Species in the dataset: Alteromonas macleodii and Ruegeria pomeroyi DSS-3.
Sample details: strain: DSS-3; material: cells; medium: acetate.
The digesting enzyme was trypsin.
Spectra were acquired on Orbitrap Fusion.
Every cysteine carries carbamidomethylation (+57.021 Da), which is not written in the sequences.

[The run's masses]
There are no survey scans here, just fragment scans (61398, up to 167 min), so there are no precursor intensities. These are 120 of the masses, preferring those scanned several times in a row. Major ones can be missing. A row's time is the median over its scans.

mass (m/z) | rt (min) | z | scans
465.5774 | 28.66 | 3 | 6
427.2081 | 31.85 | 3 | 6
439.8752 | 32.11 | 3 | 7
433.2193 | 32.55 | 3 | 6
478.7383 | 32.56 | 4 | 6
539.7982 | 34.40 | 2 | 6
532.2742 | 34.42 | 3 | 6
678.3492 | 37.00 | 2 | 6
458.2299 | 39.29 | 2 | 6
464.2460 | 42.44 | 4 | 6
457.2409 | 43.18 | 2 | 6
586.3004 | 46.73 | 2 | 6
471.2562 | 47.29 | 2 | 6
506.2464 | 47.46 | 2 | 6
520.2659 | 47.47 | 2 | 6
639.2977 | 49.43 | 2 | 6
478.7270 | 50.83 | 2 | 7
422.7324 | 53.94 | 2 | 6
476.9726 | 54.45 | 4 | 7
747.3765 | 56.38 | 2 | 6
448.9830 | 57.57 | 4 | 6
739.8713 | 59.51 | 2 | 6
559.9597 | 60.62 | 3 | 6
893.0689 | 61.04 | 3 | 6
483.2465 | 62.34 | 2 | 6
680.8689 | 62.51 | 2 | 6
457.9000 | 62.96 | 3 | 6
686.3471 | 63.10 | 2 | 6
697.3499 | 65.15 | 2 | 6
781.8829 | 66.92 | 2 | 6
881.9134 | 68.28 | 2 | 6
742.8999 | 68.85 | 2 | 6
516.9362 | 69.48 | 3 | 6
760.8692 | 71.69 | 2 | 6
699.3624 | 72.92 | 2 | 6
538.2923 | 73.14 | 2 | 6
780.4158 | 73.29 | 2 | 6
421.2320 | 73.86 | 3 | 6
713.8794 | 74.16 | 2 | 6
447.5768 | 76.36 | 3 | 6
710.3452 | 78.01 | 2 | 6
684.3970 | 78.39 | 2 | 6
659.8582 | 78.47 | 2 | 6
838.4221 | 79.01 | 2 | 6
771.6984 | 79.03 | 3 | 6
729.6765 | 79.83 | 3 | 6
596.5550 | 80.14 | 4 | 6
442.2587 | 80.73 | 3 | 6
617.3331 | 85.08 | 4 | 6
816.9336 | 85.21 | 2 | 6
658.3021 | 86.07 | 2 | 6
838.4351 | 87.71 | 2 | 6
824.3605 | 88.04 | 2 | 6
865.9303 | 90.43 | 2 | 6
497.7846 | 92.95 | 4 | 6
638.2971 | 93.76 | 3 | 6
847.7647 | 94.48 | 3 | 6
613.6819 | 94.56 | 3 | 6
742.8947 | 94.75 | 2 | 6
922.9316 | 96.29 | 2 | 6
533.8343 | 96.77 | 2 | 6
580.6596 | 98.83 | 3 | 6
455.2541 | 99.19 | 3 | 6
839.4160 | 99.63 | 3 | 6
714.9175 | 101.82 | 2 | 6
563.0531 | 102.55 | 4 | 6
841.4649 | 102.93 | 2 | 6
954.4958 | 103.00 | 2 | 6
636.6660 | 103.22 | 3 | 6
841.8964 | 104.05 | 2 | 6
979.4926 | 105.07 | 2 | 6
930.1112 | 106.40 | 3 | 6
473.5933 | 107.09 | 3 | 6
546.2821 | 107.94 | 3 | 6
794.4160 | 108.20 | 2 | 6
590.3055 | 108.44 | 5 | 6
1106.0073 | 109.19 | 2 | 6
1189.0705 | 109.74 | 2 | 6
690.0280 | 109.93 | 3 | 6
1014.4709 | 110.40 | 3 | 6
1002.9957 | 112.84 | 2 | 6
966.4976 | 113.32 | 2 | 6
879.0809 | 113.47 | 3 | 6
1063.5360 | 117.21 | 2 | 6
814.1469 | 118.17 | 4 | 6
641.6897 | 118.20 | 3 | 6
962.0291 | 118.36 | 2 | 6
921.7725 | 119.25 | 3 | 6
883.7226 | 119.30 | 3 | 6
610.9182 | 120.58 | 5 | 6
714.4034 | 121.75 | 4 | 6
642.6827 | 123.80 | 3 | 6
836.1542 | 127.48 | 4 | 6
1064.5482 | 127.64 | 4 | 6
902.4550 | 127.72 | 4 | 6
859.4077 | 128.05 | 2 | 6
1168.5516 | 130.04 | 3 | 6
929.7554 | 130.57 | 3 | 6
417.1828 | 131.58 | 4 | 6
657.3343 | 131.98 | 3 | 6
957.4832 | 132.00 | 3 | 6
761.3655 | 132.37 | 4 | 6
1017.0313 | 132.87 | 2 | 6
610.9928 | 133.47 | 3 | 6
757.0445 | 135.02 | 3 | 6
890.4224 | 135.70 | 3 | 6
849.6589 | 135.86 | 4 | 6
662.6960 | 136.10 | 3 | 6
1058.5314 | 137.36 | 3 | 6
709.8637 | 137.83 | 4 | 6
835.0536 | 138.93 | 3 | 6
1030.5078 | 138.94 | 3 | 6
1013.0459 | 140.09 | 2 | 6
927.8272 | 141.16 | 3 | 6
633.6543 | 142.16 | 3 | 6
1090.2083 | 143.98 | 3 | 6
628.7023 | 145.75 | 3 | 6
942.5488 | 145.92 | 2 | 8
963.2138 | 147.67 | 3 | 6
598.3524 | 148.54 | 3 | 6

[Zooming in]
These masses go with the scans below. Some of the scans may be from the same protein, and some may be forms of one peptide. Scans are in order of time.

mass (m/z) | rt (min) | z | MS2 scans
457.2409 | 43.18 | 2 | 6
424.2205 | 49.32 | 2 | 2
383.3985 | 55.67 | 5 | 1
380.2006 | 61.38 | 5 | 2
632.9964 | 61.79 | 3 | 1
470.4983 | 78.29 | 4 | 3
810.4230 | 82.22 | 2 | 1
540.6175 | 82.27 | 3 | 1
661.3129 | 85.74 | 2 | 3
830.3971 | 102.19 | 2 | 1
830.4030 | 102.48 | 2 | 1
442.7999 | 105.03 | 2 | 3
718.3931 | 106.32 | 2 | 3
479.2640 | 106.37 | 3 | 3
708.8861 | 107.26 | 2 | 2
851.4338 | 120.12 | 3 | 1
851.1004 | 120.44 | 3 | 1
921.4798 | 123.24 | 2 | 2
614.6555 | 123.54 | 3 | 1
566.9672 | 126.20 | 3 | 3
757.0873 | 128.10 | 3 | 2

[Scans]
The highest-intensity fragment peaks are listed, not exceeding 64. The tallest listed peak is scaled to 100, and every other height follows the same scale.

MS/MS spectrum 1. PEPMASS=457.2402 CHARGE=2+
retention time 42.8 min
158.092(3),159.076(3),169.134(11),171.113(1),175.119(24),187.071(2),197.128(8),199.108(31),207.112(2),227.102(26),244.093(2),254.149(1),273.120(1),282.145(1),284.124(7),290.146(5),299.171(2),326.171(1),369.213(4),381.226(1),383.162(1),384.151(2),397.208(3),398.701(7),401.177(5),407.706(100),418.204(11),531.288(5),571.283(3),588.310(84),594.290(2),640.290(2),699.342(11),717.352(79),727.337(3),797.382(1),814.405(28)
Call: VPEGLQDR
Posterior probability: 99%
Source protein: Uracil phosphoribosyltransferase (upp, Q5LPC2)
Assigned peaks: y(7)^2 407.706 | y(5) 588.310 | y(6) 717.352 | int(PE-CO) 199.108 | y(7) 814.405 | int(PE) 227.102 | y(1) 175.119 | a(2) 169.134 | y(3) 418.204 | y(6)-H2O 699.342 | b(2) 197.128 | y(7)-H2O^2 398.701 | int(PEG) 284.124 | y(4) 531.288 | y(2) 290.146 | y(3)-NH3 401.177 | int(PEGL) 397.208 | y(1)-NH3 158.092 | int(EG-CO) 159.076 | y(5)-NH3 571.283 | int(PEGLQD) 640.290 | int(EG) 187.071 | int(GLQ) 299.171 | int(QD) 244.093 | b(3) 326.171 | y(2)-NH3 273.120 | y(7)-NH3 797.382 | int(GL) 171.113

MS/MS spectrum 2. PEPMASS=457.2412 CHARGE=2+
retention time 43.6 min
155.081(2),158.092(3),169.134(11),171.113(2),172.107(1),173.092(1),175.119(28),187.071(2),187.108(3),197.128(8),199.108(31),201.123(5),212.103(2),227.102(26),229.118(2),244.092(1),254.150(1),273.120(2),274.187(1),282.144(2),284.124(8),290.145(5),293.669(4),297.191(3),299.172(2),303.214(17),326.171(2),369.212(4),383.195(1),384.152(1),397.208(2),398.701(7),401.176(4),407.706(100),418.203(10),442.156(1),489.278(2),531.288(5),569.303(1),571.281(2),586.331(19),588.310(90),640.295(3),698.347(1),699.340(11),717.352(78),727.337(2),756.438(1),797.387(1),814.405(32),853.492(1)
Same precursor as scan 1. Recurring here: that scan's y(1), y(2), y(3), y(4), y(5), y(6), y(7) and y(7)^2.
Call: VPEGLQDR
Posterior probability: 99%
Source protein: Uracil phosphoribosyltransferase (upp, Q5LPC2)
Assigned peaks: y(7)^2 407.706 | y(5) 588.310 | y(6) 717.352 | y(7) 814.405 | int(PE-CO) 199.108 | y(1) 175.119 | int(PE) 227.102 | y(6)-H2O 699.340 | a(2) 169.134 | y(3) 418.203 | int(PEG) 284.124 | b(2) 197.128 | y(7)-H2O^2 398.701 | y(4) 531.288 | y(2) 290.145 | y(3)-NH3 401.176 | y(1)-NH3 158.092 | int(PEGLQD) 640.295 | y(5)-NH3 571.281 | int(PEGL) 397.208 | y(2)-NH3 273.120 | int(GL) 171.113 | int(GLQ) 299.172 | b(3) 326.171 | int(EG) 187.071 | int(QD) 244.092 | b(4) 383.195

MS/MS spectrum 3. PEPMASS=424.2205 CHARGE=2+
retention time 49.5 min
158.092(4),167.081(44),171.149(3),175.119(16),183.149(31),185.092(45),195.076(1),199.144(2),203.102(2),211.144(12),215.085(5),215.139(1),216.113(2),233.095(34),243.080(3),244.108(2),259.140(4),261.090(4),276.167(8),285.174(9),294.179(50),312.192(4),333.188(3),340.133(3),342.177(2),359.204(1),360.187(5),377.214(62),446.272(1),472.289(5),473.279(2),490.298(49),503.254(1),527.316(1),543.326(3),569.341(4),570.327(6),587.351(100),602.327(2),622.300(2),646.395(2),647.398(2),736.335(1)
Call: EMPLTTR
Posterior probability: 99%
Source protein: Uracil phosphoribosyltransferase (upp, Q5LPC2)
Assigned peaks: y(5) 587.351 | y(3) 377.214 | y(5)^2 294.179 | y(4) 490.298 | int(TT-H2O) 185.092 | a(2) 233.095 | int(PL-CO) 183.149 | y(1) 175.119 | int(PL) 211.144 | y(5)-H2O^2 285.174 | y(2) 276.167 | y(5)-NH3 570.327 | y(4)-H2O 472.289 | y(3)-NH3 360.187 | int(PLT) 312.192 | y(1)-NH3 158.092 | y(2)-NH3 259.140 | y(5)-H2O 569.341 | b(2) 261.090 | b(2)-H2O 243.080 | b(3)-H2O 340.133 | int(TT) 203.102 | y(3)-H2O 359.204 | int(LT) 215.139

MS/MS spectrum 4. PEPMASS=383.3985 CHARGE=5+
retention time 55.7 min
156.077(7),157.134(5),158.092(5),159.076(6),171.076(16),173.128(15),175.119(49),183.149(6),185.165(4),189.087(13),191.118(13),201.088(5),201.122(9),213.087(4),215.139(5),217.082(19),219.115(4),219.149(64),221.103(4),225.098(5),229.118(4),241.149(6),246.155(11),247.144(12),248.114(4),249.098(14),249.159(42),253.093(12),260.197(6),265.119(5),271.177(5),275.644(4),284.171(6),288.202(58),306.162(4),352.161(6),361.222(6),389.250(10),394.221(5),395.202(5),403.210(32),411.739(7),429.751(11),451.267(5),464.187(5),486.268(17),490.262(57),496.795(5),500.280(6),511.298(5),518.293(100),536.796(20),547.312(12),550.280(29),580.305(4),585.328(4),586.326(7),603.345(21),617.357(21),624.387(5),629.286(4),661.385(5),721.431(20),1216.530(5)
Call: M(+15.99)NEHLTVVDHPLVQHK
Posterior probability: 90%
Source protein: Uracil phosphoribosyltransferase (upp, Q5LPC2)
Assigned peaks: y(9)^2 536.796 | y(6) 721.431 | y(7)^2 429.751 | y(10)^2 586.326 | y(6)^3 241.149 | y(2) 284.171 | y(6)^2 361.222 | y(4) 511.298 | b(4)-CH4SO 464.187 | y(5) 624.387 | y(3)-H2O 394.221 | y(3)-NH3 395.202

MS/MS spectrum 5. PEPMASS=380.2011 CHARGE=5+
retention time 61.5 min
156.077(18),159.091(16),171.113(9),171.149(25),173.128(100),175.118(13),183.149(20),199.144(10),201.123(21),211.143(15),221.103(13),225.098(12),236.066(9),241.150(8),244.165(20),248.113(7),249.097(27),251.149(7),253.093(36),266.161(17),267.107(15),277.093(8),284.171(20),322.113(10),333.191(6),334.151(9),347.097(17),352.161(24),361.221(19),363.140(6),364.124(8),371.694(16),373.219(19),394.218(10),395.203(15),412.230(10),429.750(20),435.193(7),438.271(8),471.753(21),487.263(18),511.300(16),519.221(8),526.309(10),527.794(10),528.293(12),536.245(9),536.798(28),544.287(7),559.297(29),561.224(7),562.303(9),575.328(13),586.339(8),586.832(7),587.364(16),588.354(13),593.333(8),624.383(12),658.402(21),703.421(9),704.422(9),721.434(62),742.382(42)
Relative to scan 4, the neutral mass is about 15.99 Da lighter. Recurring here: scan 4's y(2), y(4), y(5), y(6), y(6)^2, y(6)^3, y(7)^2 and y(9)^2.
Call: MNEHLTVVDHPLVQHK
Posterior probability: 99%
Source protein: Uracil phosphoribosyltransferase (upp, Q5LPC2)
Assigned peaks: y(6) 721.434 | y(9)^2 536.798 | int(VDH) 352.161 | y(2) 284.171 | y(7)^2 429.750 | y(6)^2 361.221 | y(8)^2 487.263 | y(2)-H2O 266.161 | y(4) 511.300 | y(3)-NH3 395.203 | int(PLVQH) 575.328 | y(9)-H2O^2 13C 528.293 | y(5) 624.383 | y(3) 412.230 | y(3)-H2O 394.218 | y(9)-H2O^2 527.794 | y(6)^3 241.150 | int(PLVQ) 438.271

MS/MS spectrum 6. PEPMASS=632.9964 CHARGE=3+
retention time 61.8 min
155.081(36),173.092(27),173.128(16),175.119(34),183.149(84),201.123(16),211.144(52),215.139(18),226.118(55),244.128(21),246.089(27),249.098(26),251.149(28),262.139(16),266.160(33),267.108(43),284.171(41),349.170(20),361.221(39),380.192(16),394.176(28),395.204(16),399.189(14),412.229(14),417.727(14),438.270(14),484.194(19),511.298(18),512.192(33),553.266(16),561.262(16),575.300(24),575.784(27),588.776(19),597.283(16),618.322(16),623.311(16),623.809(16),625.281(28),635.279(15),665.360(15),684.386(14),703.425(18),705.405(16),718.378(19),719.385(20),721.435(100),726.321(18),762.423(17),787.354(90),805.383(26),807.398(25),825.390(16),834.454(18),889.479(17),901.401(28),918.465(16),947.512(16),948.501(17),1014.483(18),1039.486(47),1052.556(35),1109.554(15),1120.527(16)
Same neutral mass as scan 5, at another charge and at about the same time. Shared peaks include that scan's y(2), y(3), y(4), y(6) and y(6)^2.
Call: MNEHLTVVDHPLVQHK
Posterior probability: 99%
Source protein: Uracil phosphoribosyltransferase (upp, Q5LPC2)
Assigned peaks: y(6) 721.435 | b(9) 1039.486 | y(2) 284.171 | y(6)^2 361.221 | b(4) 512.192 | y(2)-H2O 266.160 | b(5) 625.281 | b(2) 246.089 | a(4) 484.194 | b(10)^2 588.776 | b(6) 726.321 | y(4) 511.298 | int(EHL) 380.192 | y(3)-NH3 395.204 | b(7) 825.390 | a(5) 597.283 | y(3) 412.229 | int(PLVQ) 438.270 | y(12)-H2O^2 684.386
Probably mixed in: ATAAPATETALNPEEQER (3+, m/z 633.64): b(2) 173.092 | y(1) 175.119 | b(3) 244.128 | y(4) 561.262 | y(6) 787.354 | y(7) 901.401 | y(8) 1014.483

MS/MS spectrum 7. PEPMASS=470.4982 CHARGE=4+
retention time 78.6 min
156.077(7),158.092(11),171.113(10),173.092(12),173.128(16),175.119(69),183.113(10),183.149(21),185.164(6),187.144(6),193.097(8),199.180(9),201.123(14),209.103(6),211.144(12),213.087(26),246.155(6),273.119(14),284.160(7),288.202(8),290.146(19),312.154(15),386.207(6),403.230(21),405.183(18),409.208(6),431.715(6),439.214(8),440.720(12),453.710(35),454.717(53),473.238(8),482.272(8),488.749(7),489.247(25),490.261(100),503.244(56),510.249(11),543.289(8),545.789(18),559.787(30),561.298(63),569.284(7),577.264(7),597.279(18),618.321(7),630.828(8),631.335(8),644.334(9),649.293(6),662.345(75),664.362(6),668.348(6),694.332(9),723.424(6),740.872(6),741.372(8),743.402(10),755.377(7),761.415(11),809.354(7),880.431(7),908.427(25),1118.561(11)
Call: MKEAHPDVPIVTASLDR
Posterior probability: 99%
Source protein: Uracil phosphoribosyltransferase (upp, Q5LPC2)
Assigned peaks: y(4) 490.261 | y(6) 662.345 | y(1) 175.119 | y(5) 561.298 | b(9)^2 503.244 | b(8)^2 454.717 | b(10)^2 559.787 | int(PD) 213.087 | b(8) 908.427 | y(3) 403.230 | int(PI-CO) 183.149 | y(2) 290.146 | b(7)^2 405.183 | b(5) 597.279 | int(VT-CO) 173.128 | int(PDV) 312.154 | int(VT) 201.123 | y(2)-NH3 273.119 | int(PI) 211.144 | int(TA) 173.092 | y(7) 761.415 | b(10) 1118.561 | y(1)-NH3 158.092 | int(VT-H2O) 183.113 | y(7)-H2O 743.402 | y(6)-H2O 644.334 | b(6) 694.332 | y(4)-NH3 473.238 | y(5)-H2O 543.289 | a(5) 569.284 | b(7) 809.354 | a(8) 880.431 | int(PDVP) 409.208 | y(3)-NH3 386.207 | int(AH) 209.103

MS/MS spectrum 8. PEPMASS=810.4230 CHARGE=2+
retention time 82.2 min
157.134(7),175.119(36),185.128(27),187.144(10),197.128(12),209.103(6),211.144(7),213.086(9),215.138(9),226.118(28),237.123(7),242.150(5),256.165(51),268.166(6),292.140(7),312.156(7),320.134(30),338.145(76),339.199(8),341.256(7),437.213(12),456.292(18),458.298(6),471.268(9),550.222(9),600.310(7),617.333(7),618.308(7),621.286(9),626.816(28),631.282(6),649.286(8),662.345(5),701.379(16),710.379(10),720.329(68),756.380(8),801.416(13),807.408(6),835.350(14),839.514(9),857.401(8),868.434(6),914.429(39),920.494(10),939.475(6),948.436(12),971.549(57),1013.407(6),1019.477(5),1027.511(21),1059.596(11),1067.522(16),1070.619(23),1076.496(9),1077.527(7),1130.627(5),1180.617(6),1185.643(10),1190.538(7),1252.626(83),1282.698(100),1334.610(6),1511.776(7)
Against scan 7, the neutral mass is about 259.13 Da lighter. Recurring here: scan 7's y(1) and y(6). Moved by the same mass: that scan's b(5) to 338.145 (b(3) here), b(7) to 550.222 (b(5) here), b(8) to 649.286 (b(6) here).
Call: EAHPDVPIVTASLDR
Posterior probability: 99%
Source protein: Uracil phosphoribosyltransferase (upp, Q5LPC2)
Assigned peaks: y(12) 1282.698 | b(3) 338.145 | y(9) 971.549 | y(1) 175.119 | b(3)-H2O 320.134 | y(10) 1070.619 | y(13)-H2O^2 701.379 | prec-H2O^2 801.416 | y(13)^2 710.379 | y(11) 1185.643 | b(5) 550.222 | b(6) 649.286 | int(PDV) 312.156 | b(12)-H2O^2 600.310 | b(6)-H2O 631.282 | y(6) 662.345
Probably mixed in: LTAGSNGALDPADFDR (2+, m/z 810.38): b(2) 215.138 | y(3) 437.213 | y(6) 720.329 | y(7) 835.350 | y(8) 948.436 | y(9) 1019.477 | y(10) 1076.496 | y(11) 1190.538

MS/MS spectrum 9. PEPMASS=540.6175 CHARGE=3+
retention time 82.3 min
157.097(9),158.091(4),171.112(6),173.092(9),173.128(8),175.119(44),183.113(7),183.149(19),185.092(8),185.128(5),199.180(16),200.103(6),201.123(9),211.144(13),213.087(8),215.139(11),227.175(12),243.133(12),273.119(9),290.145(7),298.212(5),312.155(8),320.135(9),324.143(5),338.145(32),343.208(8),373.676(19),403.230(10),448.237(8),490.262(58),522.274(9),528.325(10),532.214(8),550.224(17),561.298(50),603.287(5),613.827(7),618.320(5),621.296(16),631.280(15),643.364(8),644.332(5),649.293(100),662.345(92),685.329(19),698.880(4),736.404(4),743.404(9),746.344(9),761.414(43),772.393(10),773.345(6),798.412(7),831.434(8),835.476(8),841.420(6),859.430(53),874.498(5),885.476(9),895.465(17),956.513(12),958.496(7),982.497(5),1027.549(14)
The same neutral mass as scan 8, at another charge and at about the same time. The peaks in common include scan 8's b(3), b(5), b(6), y(1) and y(6).
Call: EAHPDVPIVTASLDR
Posterior probability: 99%
Source protein: Uracil phosphoribosyltransferase (upp, Q5LPC2)
Assigned peaks: b(6) 649.293 | y(6) 662.345 | y(4) 490.262 | b(8) 859.430 | y(5) 561.298 | y(1) 175.119 | y(7) 761.414 | b(3) 338.145 | int(PI-CO) 183.149 | b(7)^2 373.676 | b(5) 550.224 | a(6) 621.296 | b(6)-H2O 631.280 | int(PI) 211.144 | y(3) 403.230 | int(VT) 201.123 | a(2) 173.092 | b(7) 746.344 | b(3)-H2O 320.135 | y(2)-NH3 273.119 | y(7)-H2O 743.404 | int(PDV) 312.155 | b(5)-H2O 532.214 | int(VT-CO) 173.128 | int(PD-CO) 185.092 | int(PD) 213.087 | a(8) 831.434 | y(2) 290.145 | int(VT-H2O) 183.113 | b(9) 958.496 | b(8)-H2O 841.420 | y(6)-H2O 644.332 | y(8) 874.498 | y(1)-NH3 158.091

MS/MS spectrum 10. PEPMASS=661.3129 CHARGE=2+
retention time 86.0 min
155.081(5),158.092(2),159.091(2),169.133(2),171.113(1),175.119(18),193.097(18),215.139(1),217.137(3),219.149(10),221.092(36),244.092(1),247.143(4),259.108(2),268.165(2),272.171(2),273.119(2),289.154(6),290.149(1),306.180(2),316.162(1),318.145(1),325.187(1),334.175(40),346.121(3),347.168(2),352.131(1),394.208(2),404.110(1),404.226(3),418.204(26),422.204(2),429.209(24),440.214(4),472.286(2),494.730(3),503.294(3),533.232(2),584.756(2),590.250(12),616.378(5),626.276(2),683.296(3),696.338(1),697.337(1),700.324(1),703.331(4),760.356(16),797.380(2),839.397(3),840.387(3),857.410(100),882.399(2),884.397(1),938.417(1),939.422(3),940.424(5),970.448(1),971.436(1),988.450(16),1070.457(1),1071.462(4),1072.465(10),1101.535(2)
Call: GYIMPGLGDAGDR
Posterior probability: 99%
Source protein: Uracil phosphoribosyltransferase (upp, Q5LPC2)
Assigned peaks: y(9) 857.410 | b(3) 334.175 | b(2) 221.092 | y(4) 418.204 | y(9)^2 429.209 | a(2) 193.097 | y(1) 175.119 | y(8) 760.356 | y(10) 988.450 | y(6) 590.250 | int(PG) 155.081 | y(7) 703.331 | int(PGLGD) 440.214 | y(9)-NH3 840.387 | y(10)^2 494.730 | y(9)-H2O 839.397 | a(3) 306.180 | int(PGL) 268.165 | y(11) 1101.535 | y(5) 533.232 | y(3) 347.168 | y(1)-NH3 158.092 | y(2)-NH3 273.119 | y(10)-H2O 970.448 | y(2) 290.149 | int(GDA) 244.092 | int(GL) 171.113 | int(PGLG) 325.187 | b(3)-H2O 316.162

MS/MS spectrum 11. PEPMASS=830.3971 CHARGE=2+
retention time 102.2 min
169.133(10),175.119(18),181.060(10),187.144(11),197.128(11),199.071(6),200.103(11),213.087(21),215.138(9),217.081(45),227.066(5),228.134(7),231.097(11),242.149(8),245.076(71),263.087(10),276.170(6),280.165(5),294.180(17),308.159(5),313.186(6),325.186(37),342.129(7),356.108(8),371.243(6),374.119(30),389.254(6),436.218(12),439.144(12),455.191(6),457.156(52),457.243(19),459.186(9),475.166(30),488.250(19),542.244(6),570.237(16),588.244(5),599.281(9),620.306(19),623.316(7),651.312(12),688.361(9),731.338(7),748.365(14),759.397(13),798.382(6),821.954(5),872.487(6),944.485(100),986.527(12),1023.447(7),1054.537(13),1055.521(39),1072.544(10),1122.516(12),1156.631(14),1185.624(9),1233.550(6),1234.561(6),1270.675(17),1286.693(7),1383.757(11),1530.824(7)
Call: DEETLQPVQYYFK
Posterior probability: 99%
Source protein: Uracil phosphoribosyltransferase (upp, Q5LPC2)
Assigned peaks: y(7) 944.485 | b(2) 245.076 | b(4)-H2O 457.156 | a(2) 217.081 | y(8)-NH3 1055.521 | int(QPV) 325.186 | b(4) 475.166 | b(3) 374.119 | int(ET-H2O) 213.087 | int(PVQY) 488.250 | y(4) 620.306 | y(3) 457.243 | y(2) 294.180 | b(5)-H2O 570.237 | y(5) 748.365 | int(PVQYY) 651.312 | int(ET) 231.097 | int(TL-CO) 187.144 | int(PV) 197.128 | int(PV-CO) 169.133 | y(8) 1072.544 | y(9) 1185.624 | int(TL) 215.138 | int(LQ) 242.149 | b(3)-H2O 356.108 | int(VQ) 228.134 | y(5)-NH3 731.338 | y(2)-H2O 276.170 | int(QYY) 455.191 | int(PVQYYF) 798.382 | b(5) 588.244 | b(2)-H2O 227.066

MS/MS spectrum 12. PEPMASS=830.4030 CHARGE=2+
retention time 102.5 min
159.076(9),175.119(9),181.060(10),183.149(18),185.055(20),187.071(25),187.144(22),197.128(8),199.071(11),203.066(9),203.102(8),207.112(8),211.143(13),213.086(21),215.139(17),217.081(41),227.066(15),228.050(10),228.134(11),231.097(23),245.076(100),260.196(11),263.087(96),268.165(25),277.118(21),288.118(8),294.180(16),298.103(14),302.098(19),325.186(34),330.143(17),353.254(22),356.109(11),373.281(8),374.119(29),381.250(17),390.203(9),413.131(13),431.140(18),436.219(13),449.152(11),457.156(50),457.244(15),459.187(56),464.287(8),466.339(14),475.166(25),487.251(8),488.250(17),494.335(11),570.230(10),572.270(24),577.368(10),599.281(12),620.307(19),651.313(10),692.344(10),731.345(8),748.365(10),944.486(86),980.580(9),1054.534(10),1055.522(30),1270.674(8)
Same precursor as scan 11 and at about the same time. The peaks in common include scan 11's b(2), b(3), b(4), y(2), y(3), y(4), y(5) and y(7).
Call: DEETLQPVQYYFK
Posterior probability: 90%
Source protein: Uracil phosphoribosyltransferase (upp, Q5LPC2)
Assigned peaks: b(2) 245.076 | y(7) 944.486 | b(4)-H2O 457.156 | a(2) 217.081 | int(QPV) 325.186 | y(8)-NH3 1055.522 | b(3) 374.119 | b(4) 475.166 | y(4) 620.307 | int(PVQY) 488.250 | y(2) 294.180 | y(3) 457.244 | b(2)-H2O 227.066 | b(3)-H2O 356.109 | int(PVQYY) 651.313 | y(5) 748.365 | y(5)-NH3 731.345
Probably mixed in: LGPLLTSANLTEGEDE (2+, m/z 829.91): y(2) 263.087 | b(3) 268.165 | b(4) 381.250 | y(4) 449.152 | b(5) 494.335 | b(10) 980.580

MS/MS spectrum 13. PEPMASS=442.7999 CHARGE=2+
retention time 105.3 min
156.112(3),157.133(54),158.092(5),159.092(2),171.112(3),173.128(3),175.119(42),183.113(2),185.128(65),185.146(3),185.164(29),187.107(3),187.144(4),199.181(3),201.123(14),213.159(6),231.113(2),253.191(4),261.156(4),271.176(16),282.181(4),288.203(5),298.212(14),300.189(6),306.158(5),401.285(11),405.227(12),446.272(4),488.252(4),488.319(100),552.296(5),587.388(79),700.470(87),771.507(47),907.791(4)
Call: LALVSILR
Posterior probability: 99%
Source protein: Uracil phosphoribosyltransferase (upp, Q5LPC2)
Assigned peaks: y(4) 488.319 | y(6) 700.470 | y(5) 587.388 | b(2) 185.128 | a(2) 157.133 | y(7) 771.507 | y(1) 175.119 | int(LV-CO) 185.164 | y(2)-NH3 271.176 | b(3) 298.212 | int(SI) 201.123 | y(3) 401.285 | int(LV) 213.159 | int(LVS) 300.189 | y(2) 288.203 | y(1)-NH3 158.092 | int(LVS-H2O) 282.181 | int(SI-CO) 173.128 | int(VS) 187.107 | int(SI-H2O) 183.113

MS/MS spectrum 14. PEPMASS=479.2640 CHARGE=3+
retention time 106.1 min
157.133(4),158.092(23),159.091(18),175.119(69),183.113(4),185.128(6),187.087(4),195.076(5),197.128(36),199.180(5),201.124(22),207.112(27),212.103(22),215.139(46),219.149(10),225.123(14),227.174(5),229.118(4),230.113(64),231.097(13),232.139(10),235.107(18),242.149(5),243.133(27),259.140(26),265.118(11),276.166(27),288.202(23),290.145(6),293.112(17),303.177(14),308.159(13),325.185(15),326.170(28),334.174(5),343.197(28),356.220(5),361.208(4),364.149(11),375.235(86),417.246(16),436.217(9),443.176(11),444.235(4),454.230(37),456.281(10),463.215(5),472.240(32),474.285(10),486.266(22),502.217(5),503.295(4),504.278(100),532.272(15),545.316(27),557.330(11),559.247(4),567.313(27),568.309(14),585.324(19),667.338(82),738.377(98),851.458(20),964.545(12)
Call: EITQLLAYEVTR
Posterior probability: 99%
Source protein: Uracil phosphoribosyltransferase (upp, Q5LPC2)
Assigned peaks: y(4) 504.278 | y(6) 738.377 | y(3) 375.235 | y(5) 667.338 | y(1) 175.119 | int(TQ) 230.113 | a(2) 215.139 | b(4)-H2O 454.230 | b(4) 472.240 | int(ITQ) 343.197 | b(3)-H2O 326.170 | y(2) 276.166 | b(2) 243.133 | int(AY-CO) 207.112 | b(5)-H2O 567.313 | y(2)-NH3 259.140 | y(1)-NH3 158.092 | int(TQ-H2O) 212.103 | int(VT) 201.124 | y(4)-H2O 486.266 | y(7) 851.458 | b(5) 585.324 | int(AY) 235.107 | int(YE) 293.112 | int(ITQ-H2O) 325.185 | b(2)-H2O 225.123 | y(8) 964.545 | int(AYE) 364.149 | a(5) 557.330 | int(YE-CO) 265.118 | int(ITQL) 456.281 | int(LA) 185.128 | int(LL-CO) 199.180 | int(AYEV) 463.215 | int(QL) 242.149 | y(5)^2 334.174 | int(LL) 227.174 | int(VT-H2O) 183.113 | int(LA-CO) 157.133 | int(EV) 229.118

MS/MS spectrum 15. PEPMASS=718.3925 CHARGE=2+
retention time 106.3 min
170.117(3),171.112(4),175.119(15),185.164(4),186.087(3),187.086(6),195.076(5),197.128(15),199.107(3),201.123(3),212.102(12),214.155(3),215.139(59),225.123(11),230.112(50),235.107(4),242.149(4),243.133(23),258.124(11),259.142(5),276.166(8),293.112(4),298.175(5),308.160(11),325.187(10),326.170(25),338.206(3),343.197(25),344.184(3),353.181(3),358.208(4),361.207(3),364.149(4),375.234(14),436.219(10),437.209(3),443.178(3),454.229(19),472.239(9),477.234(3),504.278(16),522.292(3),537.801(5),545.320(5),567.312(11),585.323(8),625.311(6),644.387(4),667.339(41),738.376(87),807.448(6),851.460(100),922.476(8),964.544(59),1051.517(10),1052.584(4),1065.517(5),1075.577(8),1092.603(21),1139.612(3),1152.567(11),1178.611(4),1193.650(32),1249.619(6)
The same neutral mass as scan 14, in a different charge state and at about the same time. Shared peaks include that scan's y(1), y(2), y(3), y(4), y(5), y(6), y(7) and y(8).
Call: EITQLLAYEVTR
Posterior probability: 99%
Source protein: Uracil phosphoribosyltransferase (upp, Q5LPC2)
Assigned peaks: y(7) 851.460 | y(6) 738.376 | a(2) 215.139 | y(8) 964.544 | int(TQ) 230.112 | y(5) 667.339 | y(10) 1193.650 | int(ITQ) 343.197 | b(3)-H2O 326.170 | b(2) 243.133 | y(9) 1092.603 | b(4)-H2O 454.229 | y(4) 504.278 | y(1) 175.119 | y(3) 375.234 | int(TQ-H2O) 212.102 | b(5)-H2O 567.312 | b(2)-H2O 225.123 | int(ITQ-H2O) 325.187 | b(4) 472.239 | y(2) 276.166 | b(5) 585.323 | y(9)-NH3 1075.577 | y(9)-H2O^2 537.801 | y(2)-NH3 259.142 | int(AYE) 364.149 | int(YE) 293.112 | int(QL) 242.149 | int(AY) 235.107 | y(3)-NH3 358.208 | int(QL-CO) 214.155 | int(LAYE) 477.234 | b(3) 344.184 | int(VT) 201.123

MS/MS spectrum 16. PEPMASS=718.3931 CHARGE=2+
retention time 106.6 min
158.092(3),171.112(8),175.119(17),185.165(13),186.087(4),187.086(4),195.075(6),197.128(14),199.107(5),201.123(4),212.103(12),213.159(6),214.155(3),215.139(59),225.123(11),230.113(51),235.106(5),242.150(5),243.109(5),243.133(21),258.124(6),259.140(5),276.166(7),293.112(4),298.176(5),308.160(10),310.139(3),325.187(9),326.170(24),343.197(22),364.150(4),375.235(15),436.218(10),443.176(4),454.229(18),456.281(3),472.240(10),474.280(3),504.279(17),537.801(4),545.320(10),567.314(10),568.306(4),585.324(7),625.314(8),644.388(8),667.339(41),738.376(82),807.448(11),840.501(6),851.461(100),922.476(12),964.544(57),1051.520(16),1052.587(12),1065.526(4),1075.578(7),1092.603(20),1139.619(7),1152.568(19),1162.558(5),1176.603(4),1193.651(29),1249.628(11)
The same precursor as scan 15 and at about the same time. Shared peaks include that scan's y(3), y(4), y(5), y(6), y(7), y(8), y(9) and y(10).
Call: EITQLLAYEVTR
Posterior probability: 99%
Source protein: Uracil phosphoribosyltransferase (upp, Q5LPC2)
Assigned peaks: y(7) 851.461 | y(6) 738.376 | a(2) 215.139 | y(8) 964.544 | int(TQ) 230.113 | y(5) 667.339 | y(10) 1193.651 | b(3)-H2O 326.170 | int(ITQ) 343.197 | b(2) 243.133 | y(9) 1092.603 | b(4)-H2O 454.229 | y(1) 175.119 | y(4) 504.279 | y(3) 375.235 | int(TQ-H2O) 212.103 | b(2)-H2O 225.123 | b(5)-H2O 567.314 | b(4) 472.240 | int(ITQ-H2O) 325.187 | y(9)-NH3 1075.578 | y(2) 276.166 | b(5) 585.324 | int(AY) 235.106 | y(2)-NH3 259.140 | int(QL) 242.150 | y(9)-H2O^2 537.801 | int(YE) 293.112 | int(VT) 201.123 | int(AYE) 364.150 | int(QL-CO) 214.155 | y(1)-NH3 158.092 | int(ITQL) 456.281

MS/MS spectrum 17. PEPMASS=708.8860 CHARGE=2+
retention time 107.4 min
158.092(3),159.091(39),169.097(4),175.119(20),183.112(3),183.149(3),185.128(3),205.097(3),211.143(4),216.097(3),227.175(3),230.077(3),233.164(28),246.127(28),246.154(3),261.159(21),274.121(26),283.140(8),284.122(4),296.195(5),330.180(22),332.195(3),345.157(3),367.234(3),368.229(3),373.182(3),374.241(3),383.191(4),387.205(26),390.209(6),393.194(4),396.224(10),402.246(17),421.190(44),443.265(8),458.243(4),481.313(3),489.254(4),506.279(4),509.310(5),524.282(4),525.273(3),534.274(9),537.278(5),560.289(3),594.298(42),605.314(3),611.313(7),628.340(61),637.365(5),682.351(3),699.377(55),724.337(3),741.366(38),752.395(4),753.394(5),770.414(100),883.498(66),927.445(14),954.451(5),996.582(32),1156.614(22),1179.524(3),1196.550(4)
Call: FLCLLAAPEGVAR
Posterior probability: 99%
Source protein: Uracil phosphoribosyltransferase (upp, Q5LPC2)
Assigned peaks: y(8) 770.414 | y(9) 883.498 | y(6) 628.340 | y(7) 699.377 | b(3) 421.190 | y(10) 996.582 | int(LC-CO) 246.127 | a(2) 233.164 | int(LC) 274.121 | int(LCL) 387.205 | y(11) 1156.614 | b(2) 261.159 | y(1) 175.119 | y(4) 402.246 | b(4) 534.274 | y(6)-NH3 611.313 | y(8)-NH3 753.394 | a(3) 393.194 | int(PEG) 284.122 | a(4) 506.279 | int(PEGV) 383.191 | int(CLLA) 458.243 | int(AP) 169.097 | y(1)-NH3 158.092 | y(7)-NH3 682.351 | y(2) 246.154 | int(LL) 227.175 | int(LA) 185.128
Probably mixed in: IPANLQDSDNQWFGFSQR (3+, m/z 708.34): b(2) 211.143 | y(3) 390.209 | b(4) 396.224 | b(5) 509.310 | y(4) 537.278 | y(5) 594.298 | b(6) 637.365 | y(6) 741.366 | b(7) 752.395 | y(7) 927.445 | b(9) 954.451 | b(11) 1196.550

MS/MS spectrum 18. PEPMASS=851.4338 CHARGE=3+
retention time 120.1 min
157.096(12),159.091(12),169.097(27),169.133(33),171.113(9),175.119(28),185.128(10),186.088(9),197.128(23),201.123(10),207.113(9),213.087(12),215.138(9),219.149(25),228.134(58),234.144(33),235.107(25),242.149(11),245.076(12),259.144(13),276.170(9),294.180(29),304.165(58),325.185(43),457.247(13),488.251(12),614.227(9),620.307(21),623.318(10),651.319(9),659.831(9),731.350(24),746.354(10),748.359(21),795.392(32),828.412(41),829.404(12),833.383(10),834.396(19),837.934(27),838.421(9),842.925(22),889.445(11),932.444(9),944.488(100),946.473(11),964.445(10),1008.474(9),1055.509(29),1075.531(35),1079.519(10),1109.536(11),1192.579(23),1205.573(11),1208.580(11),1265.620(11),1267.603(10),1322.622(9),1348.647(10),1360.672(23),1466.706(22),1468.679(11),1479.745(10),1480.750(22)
Call: VGFVGLYRDEETLQPVQYYFK selected as M+1
Posterior probability: 85%
Source protein: Uracil phosphoribosyltransferase (upp, Q5LPC2)
Assigned peaks: y(7) 944.488 | b(3) 304.165 | int(QPV) 325.185 | b(14)-H2O^2 795.392 | y(2) 294.180 | y(8)-NH3 1055.509 | b(13) 13C 1480.750 | y(5) 748.359 | y(4) 620.307 | y(3) 457.247 | b(2) 157.096 | int(PVQY) 488.251 | b(11) 1265.620 | b(13) 1479.745 | b(12)-H2O 1348.647 | a(3) 276.170

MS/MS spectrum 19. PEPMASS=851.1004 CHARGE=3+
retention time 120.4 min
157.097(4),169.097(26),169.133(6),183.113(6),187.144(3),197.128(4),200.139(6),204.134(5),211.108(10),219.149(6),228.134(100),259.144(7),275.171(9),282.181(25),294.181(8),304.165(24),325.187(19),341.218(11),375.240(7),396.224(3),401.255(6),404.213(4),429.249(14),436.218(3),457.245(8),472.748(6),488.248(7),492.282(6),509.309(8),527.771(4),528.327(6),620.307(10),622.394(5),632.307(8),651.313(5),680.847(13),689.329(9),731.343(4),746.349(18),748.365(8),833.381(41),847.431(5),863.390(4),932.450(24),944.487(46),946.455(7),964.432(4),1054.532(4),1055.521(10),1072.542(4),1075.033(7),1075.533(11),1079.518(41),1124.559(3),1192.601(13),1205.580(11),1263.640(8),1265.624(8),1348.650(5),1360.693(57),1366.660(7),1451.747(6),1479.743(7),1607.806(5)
Relative to scan 12, the neutral mass is about 891.49 Da heavier. Shared peaks include scan 12's y(2), y(3), y(4), y(5) and y(7). Shifted by that mass: that scan's b(3) to 1265.624 (b(11) here), b(4) to 1366.660 (b(12) here).
Call: VGFVGLYRDEETLQPVQYYFK
Posterior probability: 99%
Source protein: Uracil phosphoribosyltransferase (upp, Q5LPC2)
Assigned peaks: y(7) 944.487 | b(3) 304.165 | int(QPV) 325.187 | y(17)^2 13C 1075.533 | y(8)-NH3 1055.521 | y(4) 620.307 | b(11) 1265.624 | y(5) 748.365 | y(3) 457.245 | y(2) 294.181 | b(13) 1479.743 | b(12) 1366.660 | y(17)^2 1075.033 | int(PVQY) 488.248 | y(7)^2 472.748 | a(13) 1451.747 | b(14) 1607.806 | int(PVQYY) 651.313 | y(6) 847.431 | b(12)-H2O 1348.650 | b(2) 157.097 | y(8) 1072.542 | y(5)-NH3 731.343 | y(18)^2 1124.559
Probably mixed in: LNIPAIFVSGGPMEAGK (2+, m/z 850.95): y(2) 204.134 | b(2) 228.134 | y(3) 275.171 | b(3) 341.218 | y(4) 404.213 | b(5) 509.309 | b(6) 622.394 | y(6) 632.307 | y(7) 689.329 | y(8) 746.349 | y(9) 833.381 | y(10) 932.450 | y(11) 1079.518 | y(12) 1192.601 | y(13) 1263.640 | y(14) 1360.693

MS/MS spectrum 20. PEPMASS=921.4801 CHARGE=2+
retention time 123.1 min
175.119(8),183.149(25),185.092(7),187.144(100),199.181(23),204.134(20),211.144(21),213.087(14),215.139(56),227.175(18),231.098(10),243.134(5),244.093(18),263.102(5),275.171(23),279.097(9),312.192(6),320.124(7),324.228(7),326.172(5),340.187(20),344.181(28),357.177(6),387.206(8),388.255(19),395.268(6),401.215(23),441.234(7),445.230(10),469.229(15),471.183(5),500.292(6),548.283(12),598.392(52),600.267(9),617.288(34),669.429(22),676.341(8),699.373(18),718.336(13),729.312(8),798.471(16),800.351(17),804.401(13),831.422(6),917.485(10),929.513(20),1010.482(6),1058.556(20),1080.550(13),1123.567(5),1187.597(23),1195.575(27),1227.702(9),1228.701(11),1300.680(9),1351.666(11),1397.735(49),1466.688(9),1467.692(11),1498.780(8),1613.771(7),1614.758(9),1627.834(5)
Call: TIETPLEEMEAPILAGK
Posterior probability: 99%
Source protein: Uracil phosphoribosyltransferase (upp, Q5LPC2)
Assigned peaks: a(2) 187.144 | b(2) 215.139 | y(6) 598.392 | y(13) 1397.735 | b(3) 344.181 | int(PL-CO) 183.149 | y(3) 275.171 | int(IL-CO) 199.181 | y(11) 1187.597 | y(7) 669.429 | int(PL) 211.144 | y(10) 1058.556 | int(PLE) 340.187 | y(2) 204.134 | y(9) 929.513 | y(4) 388.255 | int(IL) 227.175 | y(13)^2 699.373 | y(8) 798.471 | int(PLEE) 469.229 | int(ET-H2O) 213.087 | b(4) 445.230 | int(ET) 231.098 | int(PLEEM) 600.267 | y(12) 1300.680 | y(14) 1498.780 | int(PLEEME) 729.312 | int(IETP) 441.234 | int(PIL) 324.228 | int(APIL) 395.268 | int(TPL) 312.192 | int(IE) 243.134 | y(15) 1627.834 | b(3)-H2O 326.172

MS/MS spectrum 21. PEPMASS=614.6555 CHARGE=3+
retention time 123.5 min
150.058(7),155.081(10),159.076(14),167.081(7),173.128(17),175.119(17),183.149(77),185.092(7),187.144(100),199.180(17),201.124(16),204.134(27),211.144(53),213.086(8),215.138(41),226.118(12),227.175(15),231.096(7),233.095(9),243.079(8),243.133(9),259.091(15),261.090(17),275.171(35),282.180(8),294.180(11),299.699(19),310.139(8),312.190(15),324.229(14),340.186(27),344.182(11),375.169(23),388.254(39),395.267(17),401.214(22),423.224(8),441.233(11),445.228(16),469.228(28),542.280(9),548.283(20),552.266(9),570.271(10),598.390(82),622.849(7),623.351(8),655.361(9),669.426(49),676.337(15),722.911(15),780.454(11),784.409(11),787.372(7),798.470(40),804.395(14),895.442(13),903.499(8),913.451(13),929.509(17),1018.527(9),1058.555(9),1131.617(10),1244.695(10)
Same neutral mass as scan 20, in a different charge state and at about the same time. Shared peaks include that scan's y(2), y(3), y(4), y(6), y(7), y(8), y(9) and y(10).
Call: TIETPLEEMEAPILAGK
Posterior probability: 99%
Source protein: Uracil phosphoribosyltransferase (upp, Q5LPC2)
Assigned peaks: a(2) 187.144 | y(6) 598.390 | int(PL-CO) 183.149 | int(PL) 211.144 | y(7) 669.426 | b(2) 215.138 | y(8) 798.470 | y(4) 388.254 | y(3) 275.171 | int(PLEE) 469.228 | int(PLE) 340.186 | y(2) 204.134 | y(6)^2 299.699 | y(9) 929.509 | int(IL-CO) 199.180 | int(EM) 261.090 | int(APIL) 395.267 | b(4) 445.228 | int(EE) 259.091 | int(IL) 227.175 | int(TPL) 312.190 | int(PIL) 324.229 | b(8)-H2O 895.442 | b(8) 913.451 | int(IETP) 441.233 | y(8)-H2O 780.454 | b(3) 344.182 | int(TPL-H2O) 294.180 | b(7) 784.409 | b(6) 655.361 | int(IE) 243.133 | y(10) 1058.555 | b(5) 542.280 | int(EM-CO) 233.095 | int(API) 282.180 | int(EM-H2O) 243.079 | int(ET-H2O) 213.086 | int(ET) 231.096
Probably mixed in: DAPITVILDFDRPQLK (3+, m/z 614.34): y(7) 903.499 | y(8) 1018.527 | y(9) 1131.617 | y(10) 1244.695

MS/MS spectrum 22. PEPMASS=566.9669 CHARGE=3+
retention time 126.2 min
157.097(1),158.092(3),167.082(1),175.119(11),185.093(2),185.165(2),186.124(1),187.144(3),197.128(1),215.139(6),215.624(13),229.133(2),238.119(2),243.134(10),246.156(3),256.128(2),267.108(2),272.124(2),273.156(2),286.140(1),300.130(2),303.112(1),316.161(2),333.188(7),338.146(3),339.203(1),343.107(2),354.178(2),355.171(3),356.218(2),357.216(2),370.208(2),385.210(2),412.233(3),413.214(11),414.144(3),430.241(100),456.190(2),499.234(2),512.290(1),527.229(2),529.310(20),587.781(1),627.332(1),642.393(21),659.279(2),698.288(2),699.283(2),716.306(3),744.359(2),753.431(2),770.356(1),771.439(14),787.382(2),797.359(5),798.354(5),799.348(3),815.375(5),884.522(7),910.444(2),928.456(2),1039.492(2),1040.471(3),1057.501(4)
Call: AGNGMLDGVLELVPSAR
Posterior probability: 99%
Source protein: Uracil phosphoribosyltransferase (upp, Q5LPC2)
Assigned peaks: y(4) 430.241 | y(6) 642.393 | y(5) 529.310 | y(7) 771.439 | y(4)^2 215.624 | y(1) 175.119 | y(4)-NH3 413.214 | int(LE) 243.134 | y(3) 333.188 | y(8) 884.522 | int(LE-CO) 215.139 | b(9) 815.375 | b(9)-H2O 797.359 | b(11) 1057.501 | y(4)-H2O 412.233 | b(5)-NH3 414.144 | y(1)-NH3 158.092 | y(2) 246.156 | b(8) 716.306 | b(11)-NH3 1040.471 | int(LEL) 356.218 | y(3)-NH3 316.161 | b(8)-NH3 699.283 | b(8)-H2O 698.288 | b(6)-NH3 527.229 | b(10) 928.456 | int(PS) 185.093 | int(DGV) 272.124 | b(11)-H2O 1039.492 | y(7)-H2O 753.431 | int(PSA-H2O) 238.119 | a(9) 787.382 | int(PSA) 256.128 | b(4) 300.130 | int(LDGV) 385.210 | b(7) 659.279 | b(10)-H2O 910.444 | int(NGM) 303.112 | int(LDG) 286.140 | int(VP) 197.128 | int(GV) 157.097 | int(PS-H2O) 167.082

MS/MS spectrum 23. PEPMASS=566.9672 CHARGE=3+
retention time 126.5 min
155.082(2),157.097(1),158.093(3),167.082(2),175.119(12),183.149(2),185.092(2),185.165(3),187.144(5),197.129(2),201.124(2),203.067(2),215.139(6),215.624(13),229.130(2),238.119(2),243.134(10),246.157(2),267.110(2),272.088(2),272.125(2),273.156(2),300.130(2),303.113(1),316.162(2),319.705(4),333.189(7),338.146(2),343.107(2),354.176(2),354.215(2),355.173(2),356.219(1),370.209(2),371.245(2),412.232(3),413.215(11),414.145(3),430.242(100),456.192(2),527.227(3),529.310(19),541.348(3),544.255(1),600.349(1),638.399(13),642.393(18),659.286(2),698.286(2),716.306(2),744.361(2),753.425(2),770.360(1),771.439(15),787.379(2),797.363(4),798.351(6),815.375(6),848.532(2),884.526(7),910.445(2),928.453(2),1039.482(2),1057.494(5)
The same precursor as scan 22 and at about the same time. The peaks in common include that scan's y(2), y(3), y(4), y(4)^2, y(5), y(6), y(7) and y(8).
Call: AGNGMLDGVLELVPSAR
Posterior probability: 99%
Source protein: Uracil phosphoribosyltransferase (upp, Q5LPC2)
Assigned peaks: y(4) 430.242 | y(5) 529.310 | y(6) 642.393 | y(7) 771.439 | y(4)^2 215.624 | y(1) 175.119 | y(4)-NH3 413.215 | int(LE) 243.134 | y(3) 333.189 | y(8) 884.526 | b(9)-NH3 798.351 | b(9) 815.375 | int(LE-CO) 215.139 | b(11) 1057.494 | b(9)-H2O 797.363 | y(1)-NH3 158.093 | y(4)-H2O 412.232 | b(5)-NH3 414.145 | b(6)-NH3 527.227 | b(11)-H2O 1039.482 | int(VP) 197.129 | y(3)-NH3 316.162 | int(PS) 185.092 | b(8)-H2O 698.286 | y(2) 246.157 | b(10) 928.453 | b(7) 659.286 | y(2)-NH3 229.130 | b(8) 716.306 | int(DGV) 272.125 | a(9) 787.379 | b(4) 300.130 | b(10)-H2O 910.445 | y(7)-H2O 753.425 | int(PS-H2O) 167.082 | b(6) 544.255 | int(LEL) 356.219 | int(NGM) 303.113 | int(GV) 157.097

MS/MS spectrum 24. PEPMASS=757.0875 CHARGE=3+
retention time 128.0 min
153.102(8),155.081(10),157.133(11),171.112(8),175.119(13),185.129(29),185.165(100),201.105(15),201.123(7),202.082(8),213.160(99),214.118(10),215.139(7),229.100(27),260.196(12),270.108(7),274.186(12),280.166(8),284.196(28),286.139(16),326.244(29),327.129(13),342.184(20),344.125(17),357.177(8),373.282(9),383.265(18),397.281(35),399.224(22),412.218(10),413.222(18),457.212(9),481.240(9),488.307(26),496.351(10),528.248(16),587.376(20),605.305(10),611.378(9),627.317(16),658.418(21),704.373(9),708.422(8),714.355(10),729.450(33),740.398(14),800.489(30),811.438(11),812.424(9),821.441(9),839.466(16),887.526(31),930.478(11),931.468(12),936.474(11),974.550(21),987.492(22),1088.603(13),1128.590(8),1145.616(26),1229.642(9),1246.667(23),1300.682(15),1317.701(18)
Call: LVIAVDPMLATGNSSAAAVDLLK
Posterior probability: 99%
Source protein: Uracil phosphoribosyltransferase (upp, Q5LPC2)
Assigned peaks: a(2) 185.165 | b(2) 213.160 | b(4) 397.281 | y(7) 729.450 | y(9) 887.526 | y(8) 800.489 | b(3) 326.244 | int(IA) 185.129 | int(VIA) 284.196 | int(PM) 229.100 | y(4) 488.307 | y(12) 1145.616 | y(13) 1246.667 | int(IAVD) 399.224 | y(6) 658.418 | y(10) 974.550 | int(PML) 342.184 | y(5) 587.376 | int(PMLA) 413.222 | y(14) 1317.701 | int(VIAV) 383.265 | int(DPM) 344.125 | int(AVD) 286.139 | b(8) 839.466 | y(14)-NH3 1300.682 | int(PM-CO) 201.105 | y(11) 1088.603 | y(2) 260.196 | int(IA-CO) 157.133 | int(AAA) 214.118 | b(5) 496.351 | b(6) 611.378 | y(3) 373.282 | y(13)-NH3 1229.642 | int(DPML) 457.212 | int(AAVD) 357.177 | y(12)-NH3 1128.590 | int(NS) 202.082 | int(AV) 171.112 | b(7) 708.422

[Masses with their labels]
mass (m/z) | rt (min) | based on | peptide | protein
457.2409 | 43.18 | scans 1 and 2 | VPEGLQDR | upp
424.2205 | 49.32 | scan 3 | EMPLTTR | upp
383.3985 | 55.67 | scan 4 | M(+15.99)NEHLTVVDHPLVQHK | upp
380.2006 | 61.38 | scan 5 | MNEHLTVVDHPLVQHK | upp
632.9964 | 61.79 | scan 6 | MNEHLTVVDHPLVQHK | upp
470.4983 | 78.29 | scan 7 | MKEAHPDVPIVTASLDR | upp
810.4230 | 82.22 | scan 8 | EAHPDVPIVTASLDR | upp
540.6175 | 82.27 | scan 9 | EAHPDVPIVTASLDR | upp
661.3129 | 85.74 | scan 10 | GYIMPGLGDAGDR | upp
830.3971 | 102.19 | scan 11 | DEETLQPVQYYFK | upp
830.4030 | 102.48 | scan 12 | DEETLQPVQYYFK | upp
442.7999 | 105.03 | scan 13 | LALVSILR | upp
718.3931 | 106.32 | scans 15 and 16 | EITQLLAYEVTR | upp
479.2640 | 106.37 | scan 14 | EITQLLAYEVTR | upp
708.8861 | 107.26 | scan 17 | FLCLLAAPEGVAR | upp
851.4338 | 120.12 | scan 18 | VGFVGLYRDEETLQPVQYYFK selected as M+1 | upp
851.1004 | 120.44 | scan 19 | VGFVGLYRDEETLQPVQYYFK | upp
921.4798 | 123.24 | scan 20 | TIETPLEEMEAPILAGK | upp
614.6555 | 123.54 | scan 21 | TIETPLEEMEAPILAGK | upp
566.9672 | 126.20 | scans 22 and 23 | AGNGMLDGVLELVPSAR | upp
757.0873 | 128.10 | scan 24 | LVIAVDPMLATGNSSAAAVDLLK | upp

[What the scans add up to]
- Scans 1, 2, 3, 4, 5, 6, 7, 8, 9, 10, 11, 12, 13, 14, 15, 16, 17, 18, 19, 20, 21, 22, 23 and 24: 14 peptides of Uracil phosphoribosyltransferase (upp, Q5LPC2). These scans cover residues 1-16, 36-71, 73-149, 158-187 and 193-205 of its 210 residues.